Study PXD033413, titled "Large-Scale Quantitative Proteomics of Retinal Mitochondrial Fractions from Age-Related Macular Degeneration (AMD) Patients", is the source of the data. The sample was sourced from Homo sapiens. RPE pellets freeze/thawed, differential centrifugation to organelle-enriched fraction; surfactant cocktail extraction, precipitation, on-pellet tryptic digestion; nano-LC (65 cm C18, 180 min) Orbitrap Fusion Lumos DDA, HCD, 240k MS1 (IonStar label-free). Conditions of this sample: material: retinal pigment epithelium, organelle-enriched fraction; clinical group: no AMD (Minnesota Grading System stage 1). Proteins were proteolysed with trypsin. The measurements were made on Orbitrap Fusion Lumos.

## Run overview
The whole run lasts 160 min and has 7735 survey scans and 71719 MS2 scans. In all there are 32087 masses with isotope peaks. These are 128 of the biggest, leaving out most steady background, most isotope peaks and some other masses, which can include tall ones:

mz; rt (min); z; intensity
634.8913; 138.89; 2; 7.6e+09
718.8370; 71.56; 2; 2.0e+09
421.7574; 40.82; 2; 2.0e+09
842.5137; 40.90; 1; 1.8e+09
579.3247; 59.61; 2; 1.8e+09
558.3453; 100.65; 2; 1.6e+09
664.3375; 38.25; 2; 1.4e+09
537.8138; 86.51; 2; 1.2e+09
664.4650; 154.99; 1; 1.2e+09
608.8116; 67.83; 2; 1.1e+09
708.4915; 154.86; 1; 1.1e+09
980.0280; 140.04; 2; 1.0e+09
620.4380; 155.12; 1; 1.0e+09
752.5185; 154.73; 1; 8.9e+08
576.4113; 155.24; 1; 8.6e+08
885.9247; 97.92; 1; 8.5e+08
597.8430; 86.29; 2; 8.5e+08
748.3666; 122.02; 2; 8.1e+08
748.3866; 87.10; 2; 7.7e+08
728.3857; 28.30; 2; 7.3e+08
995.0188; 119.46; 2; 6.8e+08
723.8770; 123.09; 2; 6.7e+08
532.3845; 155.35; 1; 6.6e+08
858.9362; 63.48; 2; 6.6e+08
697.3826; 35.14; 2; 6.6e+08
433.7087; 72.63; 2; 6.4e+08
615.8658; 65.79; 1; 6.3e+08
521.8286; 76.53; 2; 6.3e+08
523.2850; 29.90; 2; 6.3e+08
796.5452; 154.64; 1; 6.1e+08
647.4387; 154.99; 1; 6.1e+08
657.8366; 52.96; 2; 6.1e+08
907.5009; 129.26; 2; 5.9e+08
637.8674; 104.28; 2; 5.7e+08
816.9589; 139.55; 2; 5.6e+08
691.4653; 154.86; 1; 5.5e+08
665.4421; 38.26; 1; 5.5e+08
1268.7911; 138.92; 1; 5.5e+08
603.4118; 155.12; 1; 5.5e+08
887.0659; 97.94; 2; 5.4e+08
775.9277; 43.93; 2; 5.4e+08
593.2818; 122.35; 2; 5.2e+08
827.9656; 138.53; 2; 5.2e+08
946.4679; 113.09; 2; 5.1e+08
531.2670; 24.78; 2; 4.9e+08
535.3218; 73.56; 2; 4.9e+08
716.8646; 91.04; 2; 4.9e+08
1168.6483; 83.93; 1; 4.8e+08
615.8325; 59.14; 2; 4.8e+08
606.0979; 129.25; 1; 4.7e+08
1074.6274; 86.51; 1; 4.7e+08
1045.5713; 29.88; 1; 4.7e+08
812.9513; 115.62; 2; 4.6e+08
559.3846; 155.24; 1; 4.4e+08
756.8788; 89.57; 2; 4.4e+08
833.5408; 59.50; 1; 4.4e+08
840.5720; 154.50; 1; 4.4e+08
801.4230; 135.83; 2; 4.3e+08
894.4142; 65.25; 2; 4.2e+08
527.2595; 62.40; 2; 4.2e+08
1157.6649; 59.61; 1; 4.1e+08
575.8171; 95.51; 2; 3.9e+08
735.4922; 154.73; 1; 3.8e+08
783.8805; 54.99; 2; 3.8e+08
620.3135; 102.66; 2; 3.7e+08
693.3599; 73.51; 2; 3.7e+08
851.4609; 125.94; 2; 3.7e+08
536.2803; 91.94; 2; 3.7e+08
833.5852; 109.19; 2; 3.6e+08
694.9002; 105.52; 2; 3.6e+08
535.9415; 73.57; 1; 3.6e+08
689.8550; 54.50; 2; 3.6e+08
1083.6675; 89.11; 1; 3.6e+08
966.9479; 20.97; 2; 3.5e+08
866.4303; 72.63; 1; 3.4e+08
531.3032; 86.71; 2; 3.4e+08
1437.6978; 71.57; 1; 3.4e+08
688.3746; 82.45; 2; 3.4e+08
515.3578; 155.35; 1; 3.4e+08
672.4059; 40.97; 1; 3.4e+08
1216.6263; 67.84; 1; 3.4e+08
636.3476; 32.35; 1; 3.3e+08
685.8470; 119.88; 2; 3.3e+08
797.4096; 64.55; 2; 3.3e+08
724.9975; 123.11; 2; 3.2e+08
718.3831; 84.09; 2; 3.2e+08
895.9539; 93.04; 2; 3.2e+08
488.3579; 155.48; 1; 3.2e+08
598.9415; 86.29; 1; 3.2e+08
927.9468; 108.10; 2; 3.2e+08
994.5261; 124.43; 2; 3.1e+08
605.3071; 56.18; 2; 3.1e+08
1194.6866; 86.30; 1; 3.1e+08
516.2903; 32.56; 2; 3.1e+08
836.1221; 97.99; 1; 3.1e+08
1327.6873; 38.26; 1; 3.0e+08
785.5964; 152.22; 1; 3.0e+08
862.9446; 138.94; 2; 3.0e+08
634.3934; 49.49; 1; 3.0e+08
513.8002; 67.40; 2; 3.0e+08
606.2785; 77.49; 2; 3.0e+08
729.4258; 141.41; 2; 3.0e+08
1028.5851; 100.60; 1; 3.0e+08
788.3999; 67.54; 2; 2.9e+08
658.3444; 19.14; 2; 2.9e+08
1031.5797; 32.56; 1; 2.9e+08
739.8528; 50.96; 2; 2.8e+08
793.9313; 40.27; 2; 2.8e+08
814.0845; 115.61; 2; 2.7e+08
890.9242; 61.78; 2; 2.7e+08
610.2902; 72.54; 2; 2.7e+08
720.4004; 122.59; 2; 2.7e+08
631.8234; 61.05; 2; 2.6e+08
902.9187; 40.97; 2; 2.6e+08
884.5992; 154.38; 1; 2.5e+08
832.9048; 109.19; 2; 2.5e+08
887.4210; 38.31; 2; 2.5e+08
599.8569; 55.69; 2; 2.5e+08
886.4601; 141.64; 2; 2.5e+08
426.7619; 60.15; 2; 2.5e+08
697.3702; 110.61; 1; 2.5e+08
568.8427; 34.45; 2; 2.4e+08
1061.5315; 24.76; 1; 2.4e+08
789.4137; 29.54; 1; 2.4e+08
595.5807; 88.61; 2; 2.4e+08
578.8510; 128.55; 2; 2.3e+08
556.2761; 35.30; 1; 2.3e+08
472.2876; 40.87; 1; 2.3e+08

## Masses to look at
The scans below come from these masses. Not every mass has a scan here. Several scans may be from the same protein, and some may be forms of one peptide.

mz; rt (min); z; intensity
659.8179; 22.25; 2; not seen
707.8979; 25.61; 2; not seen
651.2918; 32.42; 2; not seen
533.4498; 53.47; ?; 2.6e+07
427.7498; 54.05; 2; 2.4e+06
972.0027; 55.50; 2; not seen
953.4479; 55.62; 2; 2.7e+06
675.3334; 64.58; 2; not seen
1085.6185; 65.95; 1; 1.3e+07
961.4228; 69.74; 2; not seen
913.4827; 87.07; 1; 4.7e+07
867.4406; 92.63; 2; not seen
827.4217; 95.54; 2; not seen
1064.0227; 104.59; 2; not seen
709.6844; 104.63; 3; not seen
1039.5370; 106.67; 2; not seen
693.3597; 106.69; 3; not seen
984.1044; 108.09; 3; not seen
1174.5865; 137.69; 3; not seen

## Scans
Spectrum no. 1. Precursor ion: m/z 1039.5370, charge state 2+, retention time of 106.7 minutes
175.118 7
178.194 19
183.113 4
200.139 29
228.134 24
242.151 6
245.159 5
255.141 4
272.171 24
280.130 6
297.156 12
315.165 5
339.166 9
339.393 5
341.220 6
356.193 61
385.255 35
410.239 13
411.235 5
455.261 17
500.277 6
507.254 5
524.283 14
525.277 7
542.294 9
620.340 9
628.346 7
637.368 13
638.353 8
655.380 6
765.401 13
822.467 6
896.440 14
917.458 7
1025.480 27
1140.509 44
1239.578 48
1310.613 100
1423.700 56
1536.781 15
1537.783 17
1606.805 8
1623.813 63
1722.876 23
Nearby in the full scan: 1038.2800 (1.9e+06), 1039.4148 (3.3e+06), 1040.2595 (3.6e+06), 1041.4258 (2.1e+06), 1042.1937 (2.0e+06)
Leading candidate: NLQVSLLAVDEMHQDLPR [secure, 99%]
Source protein: Bestrophin-1 (BEST1, O76090)
Assignments:
y11: 1310.613
y14: 1623.813
b3: 356.193
y12: 1423.700
y10: 1239.578
y9: 1140.509
y3: 385.255
a2: 200.139
y8: 1025.480
b2: 228.134
y2: 272.171
y15: 1722.876
b4: 455.261
y13 isotope: 1537.783
y13: 1536.781
y7: 896.440
b5-H2O: 524.283
b6-H2O: 637.368
y6: 765.401
int QVS-H2O: 297.156
b3-NH3: 339.166
b5: 542.294
b6-NH3: 638.353
y16-NH3++: 917.458
y1: 175.118
y5: 628.346
int LQ: 242.151
b6: 655.380
b8-NH3: 822.467
y4: 500.277
int LQV: 341.220
int QVS: 315.165
y2-NH3: 255.141

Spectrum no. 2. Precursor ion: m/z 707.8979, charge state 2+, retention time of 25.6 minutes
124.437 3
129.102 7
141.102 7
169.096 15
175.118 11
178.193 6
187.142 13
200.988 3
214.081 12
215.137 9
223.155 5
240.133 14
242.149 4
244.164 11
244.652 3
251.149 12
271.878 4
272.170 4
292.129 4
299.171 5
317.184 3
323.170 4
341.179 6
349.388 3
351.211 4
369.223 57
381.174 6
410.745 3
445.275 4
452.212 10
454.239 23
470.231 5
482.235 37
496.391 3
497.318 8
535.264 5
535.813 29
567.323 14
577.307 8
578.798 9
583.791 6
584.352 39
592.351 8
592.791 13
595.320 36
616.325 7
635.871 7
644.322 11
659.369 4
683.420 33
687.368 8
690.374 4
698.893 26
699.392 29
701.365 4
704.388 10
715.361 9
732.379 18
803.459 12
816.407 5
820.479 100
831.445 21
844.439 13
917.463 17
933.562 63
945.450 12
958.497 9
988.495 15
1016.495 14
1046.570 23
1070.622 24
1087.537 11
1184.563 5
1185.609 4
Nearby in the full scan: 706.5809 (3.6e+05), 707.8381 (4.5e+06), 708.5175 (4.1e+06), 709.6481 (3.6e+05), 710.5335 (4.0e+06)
Leading candidate: GSSLHLHVSKPPR [secure, 99%]
Source protein: BOS complex subunit NCLN (NCLN, Q969V3)
Assignments:
y7: 820.479
y8: 933.562
y3: 369.223
y5: 584.352
b5: 482.235
b6: 595.320
y6: 683.420
y9++: 535.813
precursor-NH3++: 699.392
precursor-H2O++: 698.893
y9: 1070.622
a5: 454.239
b10: 1046.570
b8: 831.445
b7: 732.379
y5-NH3: 567.323
b3-H2O: 214.081
int LH: 251.149
y7-NH3: 803.459
y1: 175.118
a7: 704.388
y4: 497.318
b6-H2O: 577.307
y10++: 592.351
y11++: 635.871
int LH-CO: 223.155
y2: 272.170
y3-H2O: 351.211
y7++: 410.745

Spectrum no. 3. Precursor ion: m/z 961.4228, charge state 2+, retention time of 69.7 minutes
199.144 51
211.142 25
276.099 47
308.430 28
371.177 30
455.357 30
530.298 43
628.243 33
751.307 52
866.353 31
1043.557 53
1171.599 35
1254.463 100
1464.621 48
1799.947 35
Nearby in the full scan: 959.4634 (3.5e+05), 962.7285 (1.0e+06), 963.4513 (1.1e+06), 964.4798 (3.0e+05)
Leading candidate: VVVC(+57.02)PLPC(+57.02)MN(+0.98)GGQC(+57.02)SSR [probable, 90%]
Source protein: Latent-transforming growth factor beta-binding protein 3 (LTBP3, Q9NS15)
Assignments:
y11: 1254.463
y7: 751.307
b2: 199.144
y13: 1464.621
y8: 866.353
int C(+57.02)PL: 371.177
int PL: 211.142

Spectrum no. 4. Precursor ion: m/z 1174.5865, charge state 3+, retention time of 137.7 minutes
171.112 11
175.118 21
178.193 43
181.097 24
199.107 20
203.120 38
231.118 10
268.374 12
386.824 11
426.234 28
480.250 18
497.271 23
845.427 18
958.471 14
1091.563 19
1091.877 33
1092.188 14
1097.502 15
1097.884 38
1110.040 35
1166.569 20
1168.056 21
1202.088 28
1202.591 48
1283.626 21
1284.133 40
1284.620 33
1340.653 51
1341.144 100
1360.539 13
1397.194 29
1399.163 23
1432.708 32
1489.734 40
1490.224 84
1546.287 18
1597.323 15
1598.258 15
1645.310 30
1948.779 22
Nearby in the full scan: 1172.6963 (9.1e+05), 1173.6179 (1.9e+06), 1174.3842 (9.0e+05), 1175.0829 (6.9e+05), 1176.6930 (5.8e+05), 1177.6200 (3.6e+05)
Leading candidate: MVPTINAINYALGNEMVC(+57.02)RGIWQC(+57.02)LSPQKR as its M+2 isotope [probable, 90%]
Source protein: RPE-retinal G protein-coupled receptor (RGR, P47804)
Assignments:
y22++ isotope: 1341.144
y25++ isotope: 1490.224
y22++: 1340.653
y9: 1202.591
y21++ isotope: 1284.133
y25++: 1489.734
a2: 203.120
y18++: 1110.040
y24++: 1432.708
y28++: 1645.310
y23++: 1397.194
int PTIN: 426.234
y20++: 1202.088
int PTINA: 497.271
y1: 175.118
y21++: 1283.626
y19++: 1166.569
y26++: 1546.287
b2: 231.118

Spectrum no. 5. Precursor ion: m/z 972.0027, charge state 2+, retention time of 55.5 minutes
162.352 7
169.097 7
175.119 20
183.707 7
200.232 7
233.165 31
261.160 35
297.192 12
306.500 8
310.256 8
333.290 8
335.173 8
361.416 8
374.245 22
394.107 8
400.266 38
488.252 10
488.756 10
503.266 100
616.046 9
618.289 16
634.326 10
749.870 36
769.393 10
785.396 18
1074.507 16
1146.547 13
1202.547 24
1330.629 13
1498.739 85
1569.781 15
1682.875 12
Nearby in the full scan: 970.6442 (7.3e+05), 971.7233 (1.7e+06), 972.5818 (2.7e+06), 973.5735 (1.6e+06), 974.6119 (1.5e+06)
Leading candidate: FILAPAKQEDEWDKPR [probable, 90%]
Source protein: Prolyl 4-hydroxylase subunit alpha-1 (P4HA1, P13674)
Assignments:
y12: 1498.739
y3: 400.266
y12++: 749.870
b2: 261.160
a2: 233.165
y9: 1202.547
b3: 374.245
y1: 175.119
y13++: 785.396
y13: 1569.781
y10: 1330.629
y14: 1682.875
int PAK: 297.192
int AP: 169.097

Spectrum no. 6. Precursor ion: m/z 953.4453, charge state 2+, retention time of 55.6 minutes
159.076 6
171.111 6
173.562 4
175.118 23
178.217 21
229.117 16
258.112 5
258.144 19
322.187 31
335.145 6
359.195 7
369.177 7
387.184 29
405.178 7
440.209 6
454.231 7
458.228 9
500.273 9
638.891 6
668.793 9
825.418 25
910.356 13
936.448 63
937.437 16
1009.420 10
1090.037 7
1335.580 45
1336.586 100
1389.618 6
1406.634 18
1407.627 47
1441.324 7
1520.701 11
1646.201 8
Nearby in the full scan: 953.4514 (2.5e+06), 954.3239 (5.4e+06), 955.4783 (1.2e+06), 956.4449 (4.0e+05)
Leading candidate: SAVEIAPTQVTETDEC(+57.02)R [secure, 99%]
Source protein: Latent-transforming growth factor beta-binding protein 3 (LTBP3, Q9NS15)
Assignments:
y11: 1335.580
b4: 387.184
y1: 175.118
b3: 258.144
y12: 1406.634
y7: 910.356
y8: 1009.420
b5: 500.273
b4-H2O: 369.177
b2: 159.076
y2: 335.145

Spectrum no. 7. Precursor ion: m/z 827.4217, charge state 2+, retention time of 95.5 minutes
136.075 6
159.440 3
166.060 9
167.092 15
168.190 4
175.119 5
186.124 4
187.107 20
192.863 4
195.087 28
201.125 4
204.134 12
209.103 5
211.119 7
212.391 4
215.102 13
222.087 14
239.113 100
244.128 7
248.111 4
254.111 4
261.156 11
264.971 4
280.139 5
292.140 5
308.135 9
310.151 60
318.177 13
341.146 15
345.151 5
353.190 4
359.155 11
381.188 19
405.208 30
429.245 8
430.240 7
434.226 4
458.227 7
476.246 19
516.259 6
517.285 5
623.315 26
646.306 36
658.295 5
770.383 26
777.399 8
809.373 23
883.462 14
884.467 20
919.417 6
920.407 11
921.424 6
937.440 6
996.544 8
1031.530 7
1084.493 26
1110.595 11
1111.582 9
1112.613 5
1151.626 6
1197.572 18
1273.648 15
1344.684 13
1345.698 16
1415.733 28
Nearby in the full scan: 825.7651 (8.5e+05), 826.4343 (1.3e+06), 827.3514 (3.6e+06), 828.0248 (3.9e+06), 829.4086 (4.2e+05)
Leading candidate: THAAYNLLFFASGGGK [secure, 99%]
Source protein: BOS complex subunit NCLN (NCLN, Q969V3)
Assignments:
b2: 239.113
b3: 310.151
y5: 405.208
y14: 1415.733
y8: 770.383
y7: 623.315
b8: 884.467
y2-NH3: 187.107
b4: 381.188
y6: 476.246
y13 isotope: 1345.698
y12: 1273.648
y9: 883.462
y4: 318.177
y13: 1344.684
y2: 204.134
y3: 261.156
y11: 1110.595
y10: 996.544
b9: 1031.530
y3-NH3: 244.128
a2: 211.119
Y immonium: 136.075
b3-H2O: 292.140
b6: 658.295
int HA: 209.103
int HAA: 280.139
b8-NH3++: 434.226
a4: 353.190
y2-H2O: 186.124
Probably co-isolated: DVSGVLFQYPDTEGK [z=2] - b2 215.102, b4 359.155, b5 458.227, y6 646.306, y9 1084.493, y10 1197.572

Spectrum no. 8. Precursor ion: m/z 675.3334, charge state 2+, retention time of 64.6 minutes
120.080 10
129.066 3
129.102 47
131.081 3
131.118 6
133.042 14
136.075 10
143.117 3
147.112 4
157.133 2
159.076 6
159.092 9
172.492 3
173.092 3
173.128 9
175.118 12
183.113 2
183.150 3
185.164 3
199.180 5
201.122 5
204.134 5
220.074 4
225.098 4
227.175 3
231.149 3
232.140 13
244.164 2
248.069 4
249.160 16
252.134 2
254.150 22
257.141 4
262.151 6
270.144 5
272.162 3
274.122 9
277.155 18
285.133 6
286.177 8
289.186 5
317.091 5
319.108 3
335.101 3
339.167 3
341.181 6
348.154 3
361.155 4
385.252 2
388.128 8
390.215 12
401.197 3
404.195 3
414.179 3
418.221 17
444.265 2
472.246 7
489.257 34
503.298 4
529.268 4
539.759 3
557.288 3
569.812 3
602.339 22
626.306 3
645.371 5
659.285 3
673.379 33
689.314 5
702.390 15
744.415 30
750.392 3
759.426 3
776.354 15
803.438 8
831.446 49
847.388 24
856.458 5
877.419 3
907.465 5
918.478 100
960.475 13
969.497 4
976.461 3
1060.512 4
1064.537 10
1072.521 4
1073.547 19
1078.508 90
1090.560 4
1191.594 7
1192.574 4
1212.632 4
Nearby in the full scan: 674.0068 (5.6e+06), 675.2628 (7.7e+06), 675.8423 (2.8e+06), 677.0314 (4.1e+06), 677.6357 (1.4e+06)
Leading candidate: ASIC(+57.02)SSAAIAWGR [secure, 99%]
Source protein: RPE-retinal G protein-coupled receptor (RGR, P47804)
Assignments:
y9: 918.478
y10: 1078.508
y8: 831.446
y4: 489.257
y6: 673.379
y7: 744.415
y5: 602.339
b3-H2O: 254.150
y3: 418.221
C(cam) immonium: 133.042
y2: 232.140
y1: 175.118
int IC(+57.02): 274.122
int SI-CO: 173.128
W immonium: 159.092
y11: 1191.594
b2: 159.076
int C(+57.02)SS-H2O: 317.091
int SI: 201.122
int C(+57.02)S: 248.069
int C(+57.02)S-CO: 220.074
int SIC(+57.02): 361.155
b7-H2O: 659.285
b4-H2O: 414.179
y10++: 539.759
y3-NH3: 401.197
a2: 131.081
int C(+57.02)SS: 335.101
b3: 272.162
int SI-H2O: 183.113
a3: 244.164

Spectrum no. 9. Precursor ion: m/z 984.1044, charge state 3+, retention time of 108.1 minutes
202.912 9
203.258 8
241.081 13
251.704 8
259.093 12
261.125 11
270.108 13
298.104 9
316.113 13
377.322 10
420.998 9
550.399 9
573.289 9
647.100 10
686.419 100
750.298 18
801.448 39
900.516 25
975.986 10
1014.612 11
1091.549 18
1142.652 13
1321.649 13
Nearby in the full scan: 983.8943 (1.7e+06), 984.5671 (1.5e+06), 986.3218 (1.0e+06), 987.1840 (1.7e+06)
Leading candidate: no reliable match

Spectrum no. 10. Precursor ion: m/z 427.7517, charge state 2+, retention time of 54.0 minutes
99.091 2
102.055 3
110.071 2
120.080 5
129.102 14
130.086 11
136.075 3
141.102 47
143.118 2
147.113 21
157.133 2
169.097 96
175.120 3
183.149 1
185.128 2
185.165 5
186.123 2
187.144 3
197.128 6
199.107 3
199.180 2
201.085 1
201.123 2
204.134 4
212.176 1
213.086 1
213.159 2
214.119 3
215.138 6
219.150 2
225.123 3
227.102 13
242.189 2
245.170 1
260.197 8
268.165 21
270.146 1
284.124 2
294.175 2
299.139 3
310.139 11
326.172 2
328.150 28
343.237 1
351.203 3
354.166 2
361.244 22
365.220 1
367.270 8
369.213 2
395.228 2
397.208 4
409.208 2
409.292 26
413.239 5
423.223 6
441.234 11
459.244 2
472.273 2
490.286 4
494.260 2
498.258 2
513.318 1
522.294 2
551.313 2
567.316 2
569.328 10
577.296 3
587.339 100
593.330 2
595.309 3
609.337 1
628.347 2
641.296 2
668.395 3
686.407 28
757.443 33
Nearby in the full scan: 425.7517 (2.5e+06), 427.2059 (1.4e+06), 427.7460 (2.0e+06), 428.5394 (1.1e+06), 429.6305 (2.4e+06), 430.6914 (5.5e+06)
Leading candidate: PAVPETLK [secure, 99%]
Source protein: Large ribosomal subunit protein uL30 (RPL7, P18124)
Assignments:
y5: 587.339
b2: 169.097
a2: 141.102
y7: 757.443
int PET: 328.150
y6: 686.407
y3: 361.244
b3: 268.165
y1: 147.113
y1-H2O: 129.102
int PE: 227.102
int PET-H2O: 310.139
int PETL: 441.234
y1-NH3: 130.086
y5-H2O: 569.328
y2: 260.197
int TL: 215.138
int VP: 197.128
y4: 490.286
int AVPE: 397.208
int PE-CO: 199.107
y6-H2O: 668.395
int TL-CO: 187.144
b6-H2O: 577.296
b6: 595.309
E immonium: 102.055
b5: 494.260
y4-H2O: 472.273
y5++: 294.175
a6: 567.316
int VPE: 326.172
y3-H2O: 343.237
b4: 365.220

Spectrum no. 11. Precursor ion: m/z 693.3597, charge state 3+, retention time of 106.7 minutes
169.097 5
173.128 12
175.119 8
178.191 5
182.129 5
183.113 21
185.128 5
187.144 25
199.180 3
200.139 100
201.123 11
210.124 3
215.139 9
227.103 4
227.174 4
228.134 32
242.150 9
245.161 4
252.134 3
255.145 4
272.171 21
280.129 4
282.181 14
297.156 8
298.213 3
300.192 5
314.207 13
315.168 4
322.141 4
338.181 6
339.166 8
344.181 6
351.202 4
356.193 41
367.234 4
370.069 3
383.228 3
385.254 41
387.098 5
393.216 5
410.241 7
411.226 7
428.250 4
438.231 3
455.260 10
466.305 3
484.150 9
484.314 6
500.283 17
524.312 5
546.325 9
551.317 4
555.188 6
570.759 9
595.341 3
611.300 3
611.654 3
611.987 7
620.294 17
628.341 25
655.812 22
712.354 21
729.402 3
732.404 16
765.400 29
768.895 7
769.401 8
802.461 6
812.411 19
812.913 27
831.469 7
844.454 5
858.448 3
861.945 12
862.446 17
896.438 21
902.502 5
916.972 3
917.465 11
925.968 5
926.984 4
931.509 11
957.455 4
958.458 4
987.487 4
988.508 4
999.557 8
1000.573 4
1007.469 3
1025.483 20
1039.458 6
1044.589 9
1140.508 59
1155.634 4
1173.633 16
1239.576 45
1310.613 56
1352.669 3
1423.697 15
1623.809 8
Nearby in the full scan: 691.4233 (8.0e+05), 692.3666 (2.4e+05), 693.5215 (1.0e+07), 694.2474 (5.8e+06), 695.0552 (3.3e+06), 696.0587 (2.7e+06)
The same neutral mass as scan 1, in a different charge state and at about the same time. Recurring here: that scan's y6, y7, y8, y9, y10, y11, y12 and y14.
Leading candidate: NLQVSLLAVDEMHQDLPR [secure, 99%]
Source protein: Bestrophin-1 (BEST1, O76090)
Assignments:
a2: 200.139
y9: 1140.508
y11: 1310.613
y10: 1239.576
b3: 356.193
y3: 385.254
b2: 228.134
y6: 765.400
y14++ isotope: 812.913
y5: 628.341
y11++: 655.812
y7: 896.438
y2: 272.171
y12++: 712.354
int SL-H2O: 183.113
y8: 1025.483
y14++: 812.411
y10++: 620.294
y4: 500.283
y15++ isotope: 862.446
y12: 1423.697
int VSL-H2O: 282.181
int SLL: 314.207
y15++: 861.945
int SL-CO: 173.128
int SL: 201.123
y16-NH3++: 917.465
b4: 455.260
y9++: 570.759
int LQ: 242.150
y1: 175.119
int QVS-H2O: 297.156
b3-NH3: 339.166
y13++ isotope: 769.401
y14: 1623.809
y13++: 768.895
b3-H2O: 338.181
int VSL: 300.192
int LA: 185.128
y16++: 925.968
int QVS: 315.168
int LL: 227.174
int LQVS: 428.250
y2-NH3: 255.145
int LLA: 298.213
int LL-CO: 199.180
b4-NH3: 438.231
b2-H2O: 210.124
y8-H2O: 1007.469
y16-H2O++: 916.972

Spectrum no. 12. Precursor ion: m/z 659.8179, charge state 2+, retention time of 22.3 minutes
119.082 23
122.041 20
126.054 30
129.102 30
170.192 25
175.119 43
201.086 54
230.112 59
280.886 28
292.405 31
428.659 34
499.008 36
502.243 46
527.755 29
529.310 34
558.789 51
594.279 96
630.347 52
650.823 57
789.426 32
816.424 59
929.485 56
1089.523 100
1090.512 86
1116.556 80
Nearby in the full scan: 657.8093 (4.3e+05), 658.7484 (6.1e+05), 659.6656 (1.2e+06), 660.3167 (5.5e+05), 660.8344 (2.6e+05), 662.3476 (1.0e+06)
Leading candidate: TQC(+57.02)IADKPEEK [secure, 99%]
Source protein: Latent-transforming growth factor beta-binding protein 3 (LTBP3, Q9NS15)
Assignments:
y9: 1089.523
b2: 230.112
y7: 816.424
precursor-H2O++: 650.823
y8: 929.485
y5: 630.347
y4: 502.243
y1-H2O: 129.102

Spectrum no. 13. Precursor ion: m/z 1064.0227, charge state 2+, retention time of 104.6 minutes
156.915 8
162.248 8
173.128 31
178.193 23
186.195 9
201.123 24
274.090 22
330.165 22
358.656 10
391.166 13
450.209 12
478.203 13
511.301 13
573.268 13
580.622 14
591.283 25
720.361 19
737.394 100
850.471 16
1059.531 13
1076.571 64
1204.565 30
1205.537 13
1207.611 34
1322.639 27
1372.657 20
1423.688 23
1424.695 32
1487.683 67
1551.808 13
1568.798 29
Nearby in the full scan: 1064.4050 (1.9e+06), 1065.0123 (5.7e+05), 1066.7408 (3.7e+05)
Leading candidate: TVEFNLTDMPEIPENHLK [secure, 99%]
Source protein: Bestrophin-1 (BEST1, O76090)
Assignments:
y6: 737.394
y9: 1076.571
y10: 1207.611
y12 isotope: 1424.695
a2: 173.128
y11: 1322.639
b5: 591.283
b2: 201.123
y12: 1423.688
b3: 330.165
b12-H2O: 1372.657
y6-NH3: 720.361
y7: 850.471
int PENH: 478.203
y4: 511.301
b5-H2O: 573.268

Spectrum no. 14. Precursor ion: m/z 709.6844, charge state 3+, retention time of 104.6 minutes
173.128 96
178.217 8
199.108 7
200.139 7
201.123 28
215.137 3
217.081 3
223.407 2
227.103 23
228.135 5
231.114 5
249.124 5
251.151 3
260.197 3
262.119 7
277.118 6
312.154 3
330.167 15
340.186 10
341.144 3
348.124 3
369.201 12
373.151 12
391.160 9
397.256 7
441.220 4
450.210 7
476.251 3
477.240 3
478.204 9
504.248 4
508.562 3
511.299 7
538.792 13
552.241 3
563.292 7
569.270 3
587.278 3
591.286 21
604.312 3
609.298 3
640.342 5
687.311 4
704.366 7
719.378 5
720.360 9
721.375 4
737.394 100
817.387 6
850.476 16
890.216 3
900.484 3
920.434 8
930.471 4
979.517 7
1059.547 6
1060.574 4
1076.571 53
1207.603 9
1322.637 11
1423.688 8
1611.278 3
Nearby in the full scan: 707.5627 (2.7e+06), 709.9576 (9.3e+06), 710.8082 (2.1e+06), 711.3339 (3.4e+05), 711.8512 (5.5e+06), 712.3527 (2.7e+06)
The same neutral mass as scan 13, at another charge and at about the same time. Shared peaks include scan 13's b5, y4, y6, y7, y9, y10, y11 and y12.
Leading candidate: TVEFNLTDMPEIPENHLK [secure, 99%]
Source protein: Bestrophin-1 (BEST1, O76090)
Assignments:
y6: 737.394
a2: 173.128
y9: 1076.571
b2: 201.123
int PE: 227.103
b5: 591.286
y7: 850.476
b3: 330.167
y9++: 538.792
int EFN-H2O: 373.151
y6++: 369.201
y11: 1322.637
int PEI: 340.186
int EFN: 391.160
y6-NH3: 720.360
int PENH: 478.204
y10: 1207.603
b8: 920.434
y12: 1423.688
int FN: 262.119
int PE-CO: 199.108
y8: 979.517
b6: 704.366
y4: 511.299
y3: 397.256
int NL-CO: 200.139
int EF: 277.118
y9-NH3: 1059.547
y14-NH3++: 817.387
int NL: 228.135
y5: 640.342
y6-H2O: 719.378
int EF-CO: 249.124
int EFNL: 504.248
int FNLT: 476.251
y10++: 604.312
int HL: 251.151
int TD: 217.081
int PEN: 341.144
y2: 260.197
b3-H2O: 312.154
b4: 477.240
int TDM: 348.124

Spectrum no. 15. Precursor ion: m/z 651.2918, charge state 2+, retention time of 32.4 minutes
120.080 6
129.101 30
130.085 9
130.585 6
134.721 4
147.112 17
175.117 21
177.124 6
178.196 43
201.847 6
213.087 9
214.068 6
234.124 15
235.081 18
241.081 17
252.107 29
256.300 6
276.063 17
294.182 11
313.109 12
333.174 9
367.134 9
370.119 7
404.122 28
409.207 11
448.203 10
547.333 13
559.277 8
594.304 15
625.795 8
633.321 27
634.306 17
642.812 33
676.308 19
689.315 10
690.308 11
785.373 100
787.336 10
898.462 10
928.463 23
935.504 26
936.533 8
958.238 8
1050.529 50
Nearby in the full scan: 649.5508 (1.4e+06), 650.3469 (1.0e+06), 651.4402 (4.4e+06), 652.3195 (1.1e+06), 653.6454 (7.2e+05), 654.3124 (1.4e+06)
Leading candidate: DC(+57.02)QLPESPAER [secure, 99%]
Source protein: Latent-transforming growth factor beta-binding protein 3 (LTBP3, Q9NS15)
Assignments:
y7: 785.373
b3: 404.122
y1: 175.117
b2: 276.063
y8: 898.462
y5: 559.277

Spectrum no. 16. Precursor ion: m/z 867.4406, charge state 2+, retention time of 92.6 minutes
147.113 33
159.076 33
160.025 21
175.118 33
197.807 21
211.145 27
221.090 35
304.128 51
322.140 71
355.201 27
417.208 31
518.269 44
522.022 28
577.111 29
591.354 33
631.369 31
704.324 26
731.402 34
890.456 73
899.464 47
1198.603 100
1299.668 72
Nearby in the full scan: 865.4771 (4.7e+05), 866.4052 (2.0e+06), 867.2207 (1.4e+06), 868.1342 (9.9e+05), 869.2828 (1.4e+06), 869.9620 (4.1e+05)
Leading candidate: YGTLTGELHMIELEK [secure, 99%]
Source protein: Multiple PDZ domain protein (MPDZ, O75970)
Assignments:
y10: 1198.603
y11: 1299.668
b3: 322.140
b3-H2O: 304.128
y7: 899.464
b5-H2O: 518.269
b2: 221.090
int GT: 159.076
y1: 147.113
y5: 631.369
b4-H2O: 417.208
b7-H2O: 704.324

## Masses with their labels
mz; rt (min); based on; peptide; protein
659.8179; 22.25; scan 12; TQC(+57.02)IADKPEEK; LTBP3
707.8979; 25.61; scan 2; GSSLHLHVSKPPR; NCLN
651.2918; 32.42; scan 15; DC(+57.02)QLPESPAER; LTBP3
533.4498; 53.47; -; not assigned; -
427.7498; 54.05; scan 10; PAVPETLK; RPL7
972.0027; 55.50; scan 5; FILAPAKQEDEWDKPR; P4HA1
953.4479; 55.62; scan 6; SAVEIAPTQVTETDEC(+57.02)R; LTBP3
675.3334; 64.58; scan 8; ASIC(+57.02)SSAAIAWGR; RGR
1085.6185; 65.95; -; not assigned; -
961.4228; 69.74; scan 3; VVVC(+57.02)PLPC(+57.02)MN(+0.98)GGQC(+57.02)SSR; LTBP3
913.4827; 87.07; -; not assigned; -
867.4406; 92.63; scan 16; YGTLTGELHMIELEK; MPDZ
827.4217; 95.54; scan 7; THAAYNLLFFASGGGK; NCLN
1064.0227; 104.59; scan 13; TVEFNLTDMPEIPENHLK; BEST1
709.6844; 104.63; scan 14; TVEFNLTDMPEIPENHLK; BEST1
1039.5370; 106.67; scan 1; NLQVSLLAVDEMHQDLPR; BEST1
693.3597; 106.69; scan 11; NLQVSLLAVDEMHQDLPR; BEST1
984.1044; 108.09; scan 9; not assigned; -
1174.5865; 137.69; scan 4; MVPTINAINYALGNEMVC(+57.02)RGIWQC(+57.02)LSPQKR as its M+2 isotope; RGR

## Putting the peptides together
- Scans 1, 11, 13 and 14: 2 peptides of Bestrophin-1 (BEST1, O76090). These scans cover residues 314-331 and 536-553 of its 585 residues.
- Scans 2 and 7: 2 peptides of BOS complex subunit NCLN (NCLN, Q969V3). These scans cover residues 264-279 and 317-329 of its 563 residues.
- Scans 3, 6, 12 and 15: 4 peptides of Latent-transforming growth factor beta-binding protein 3 (LTBP3, Q9NS15). These scans cover residues 110-126, 392-402, 563-579 and 1120-1130 of its 1303 residues.
- Scans 4 and 8: 2 peptides of RPE-retinal G protein-coupled receptor (RGR, P47804). These scans cover residues 101-113 and 256-285 of its 291 residues.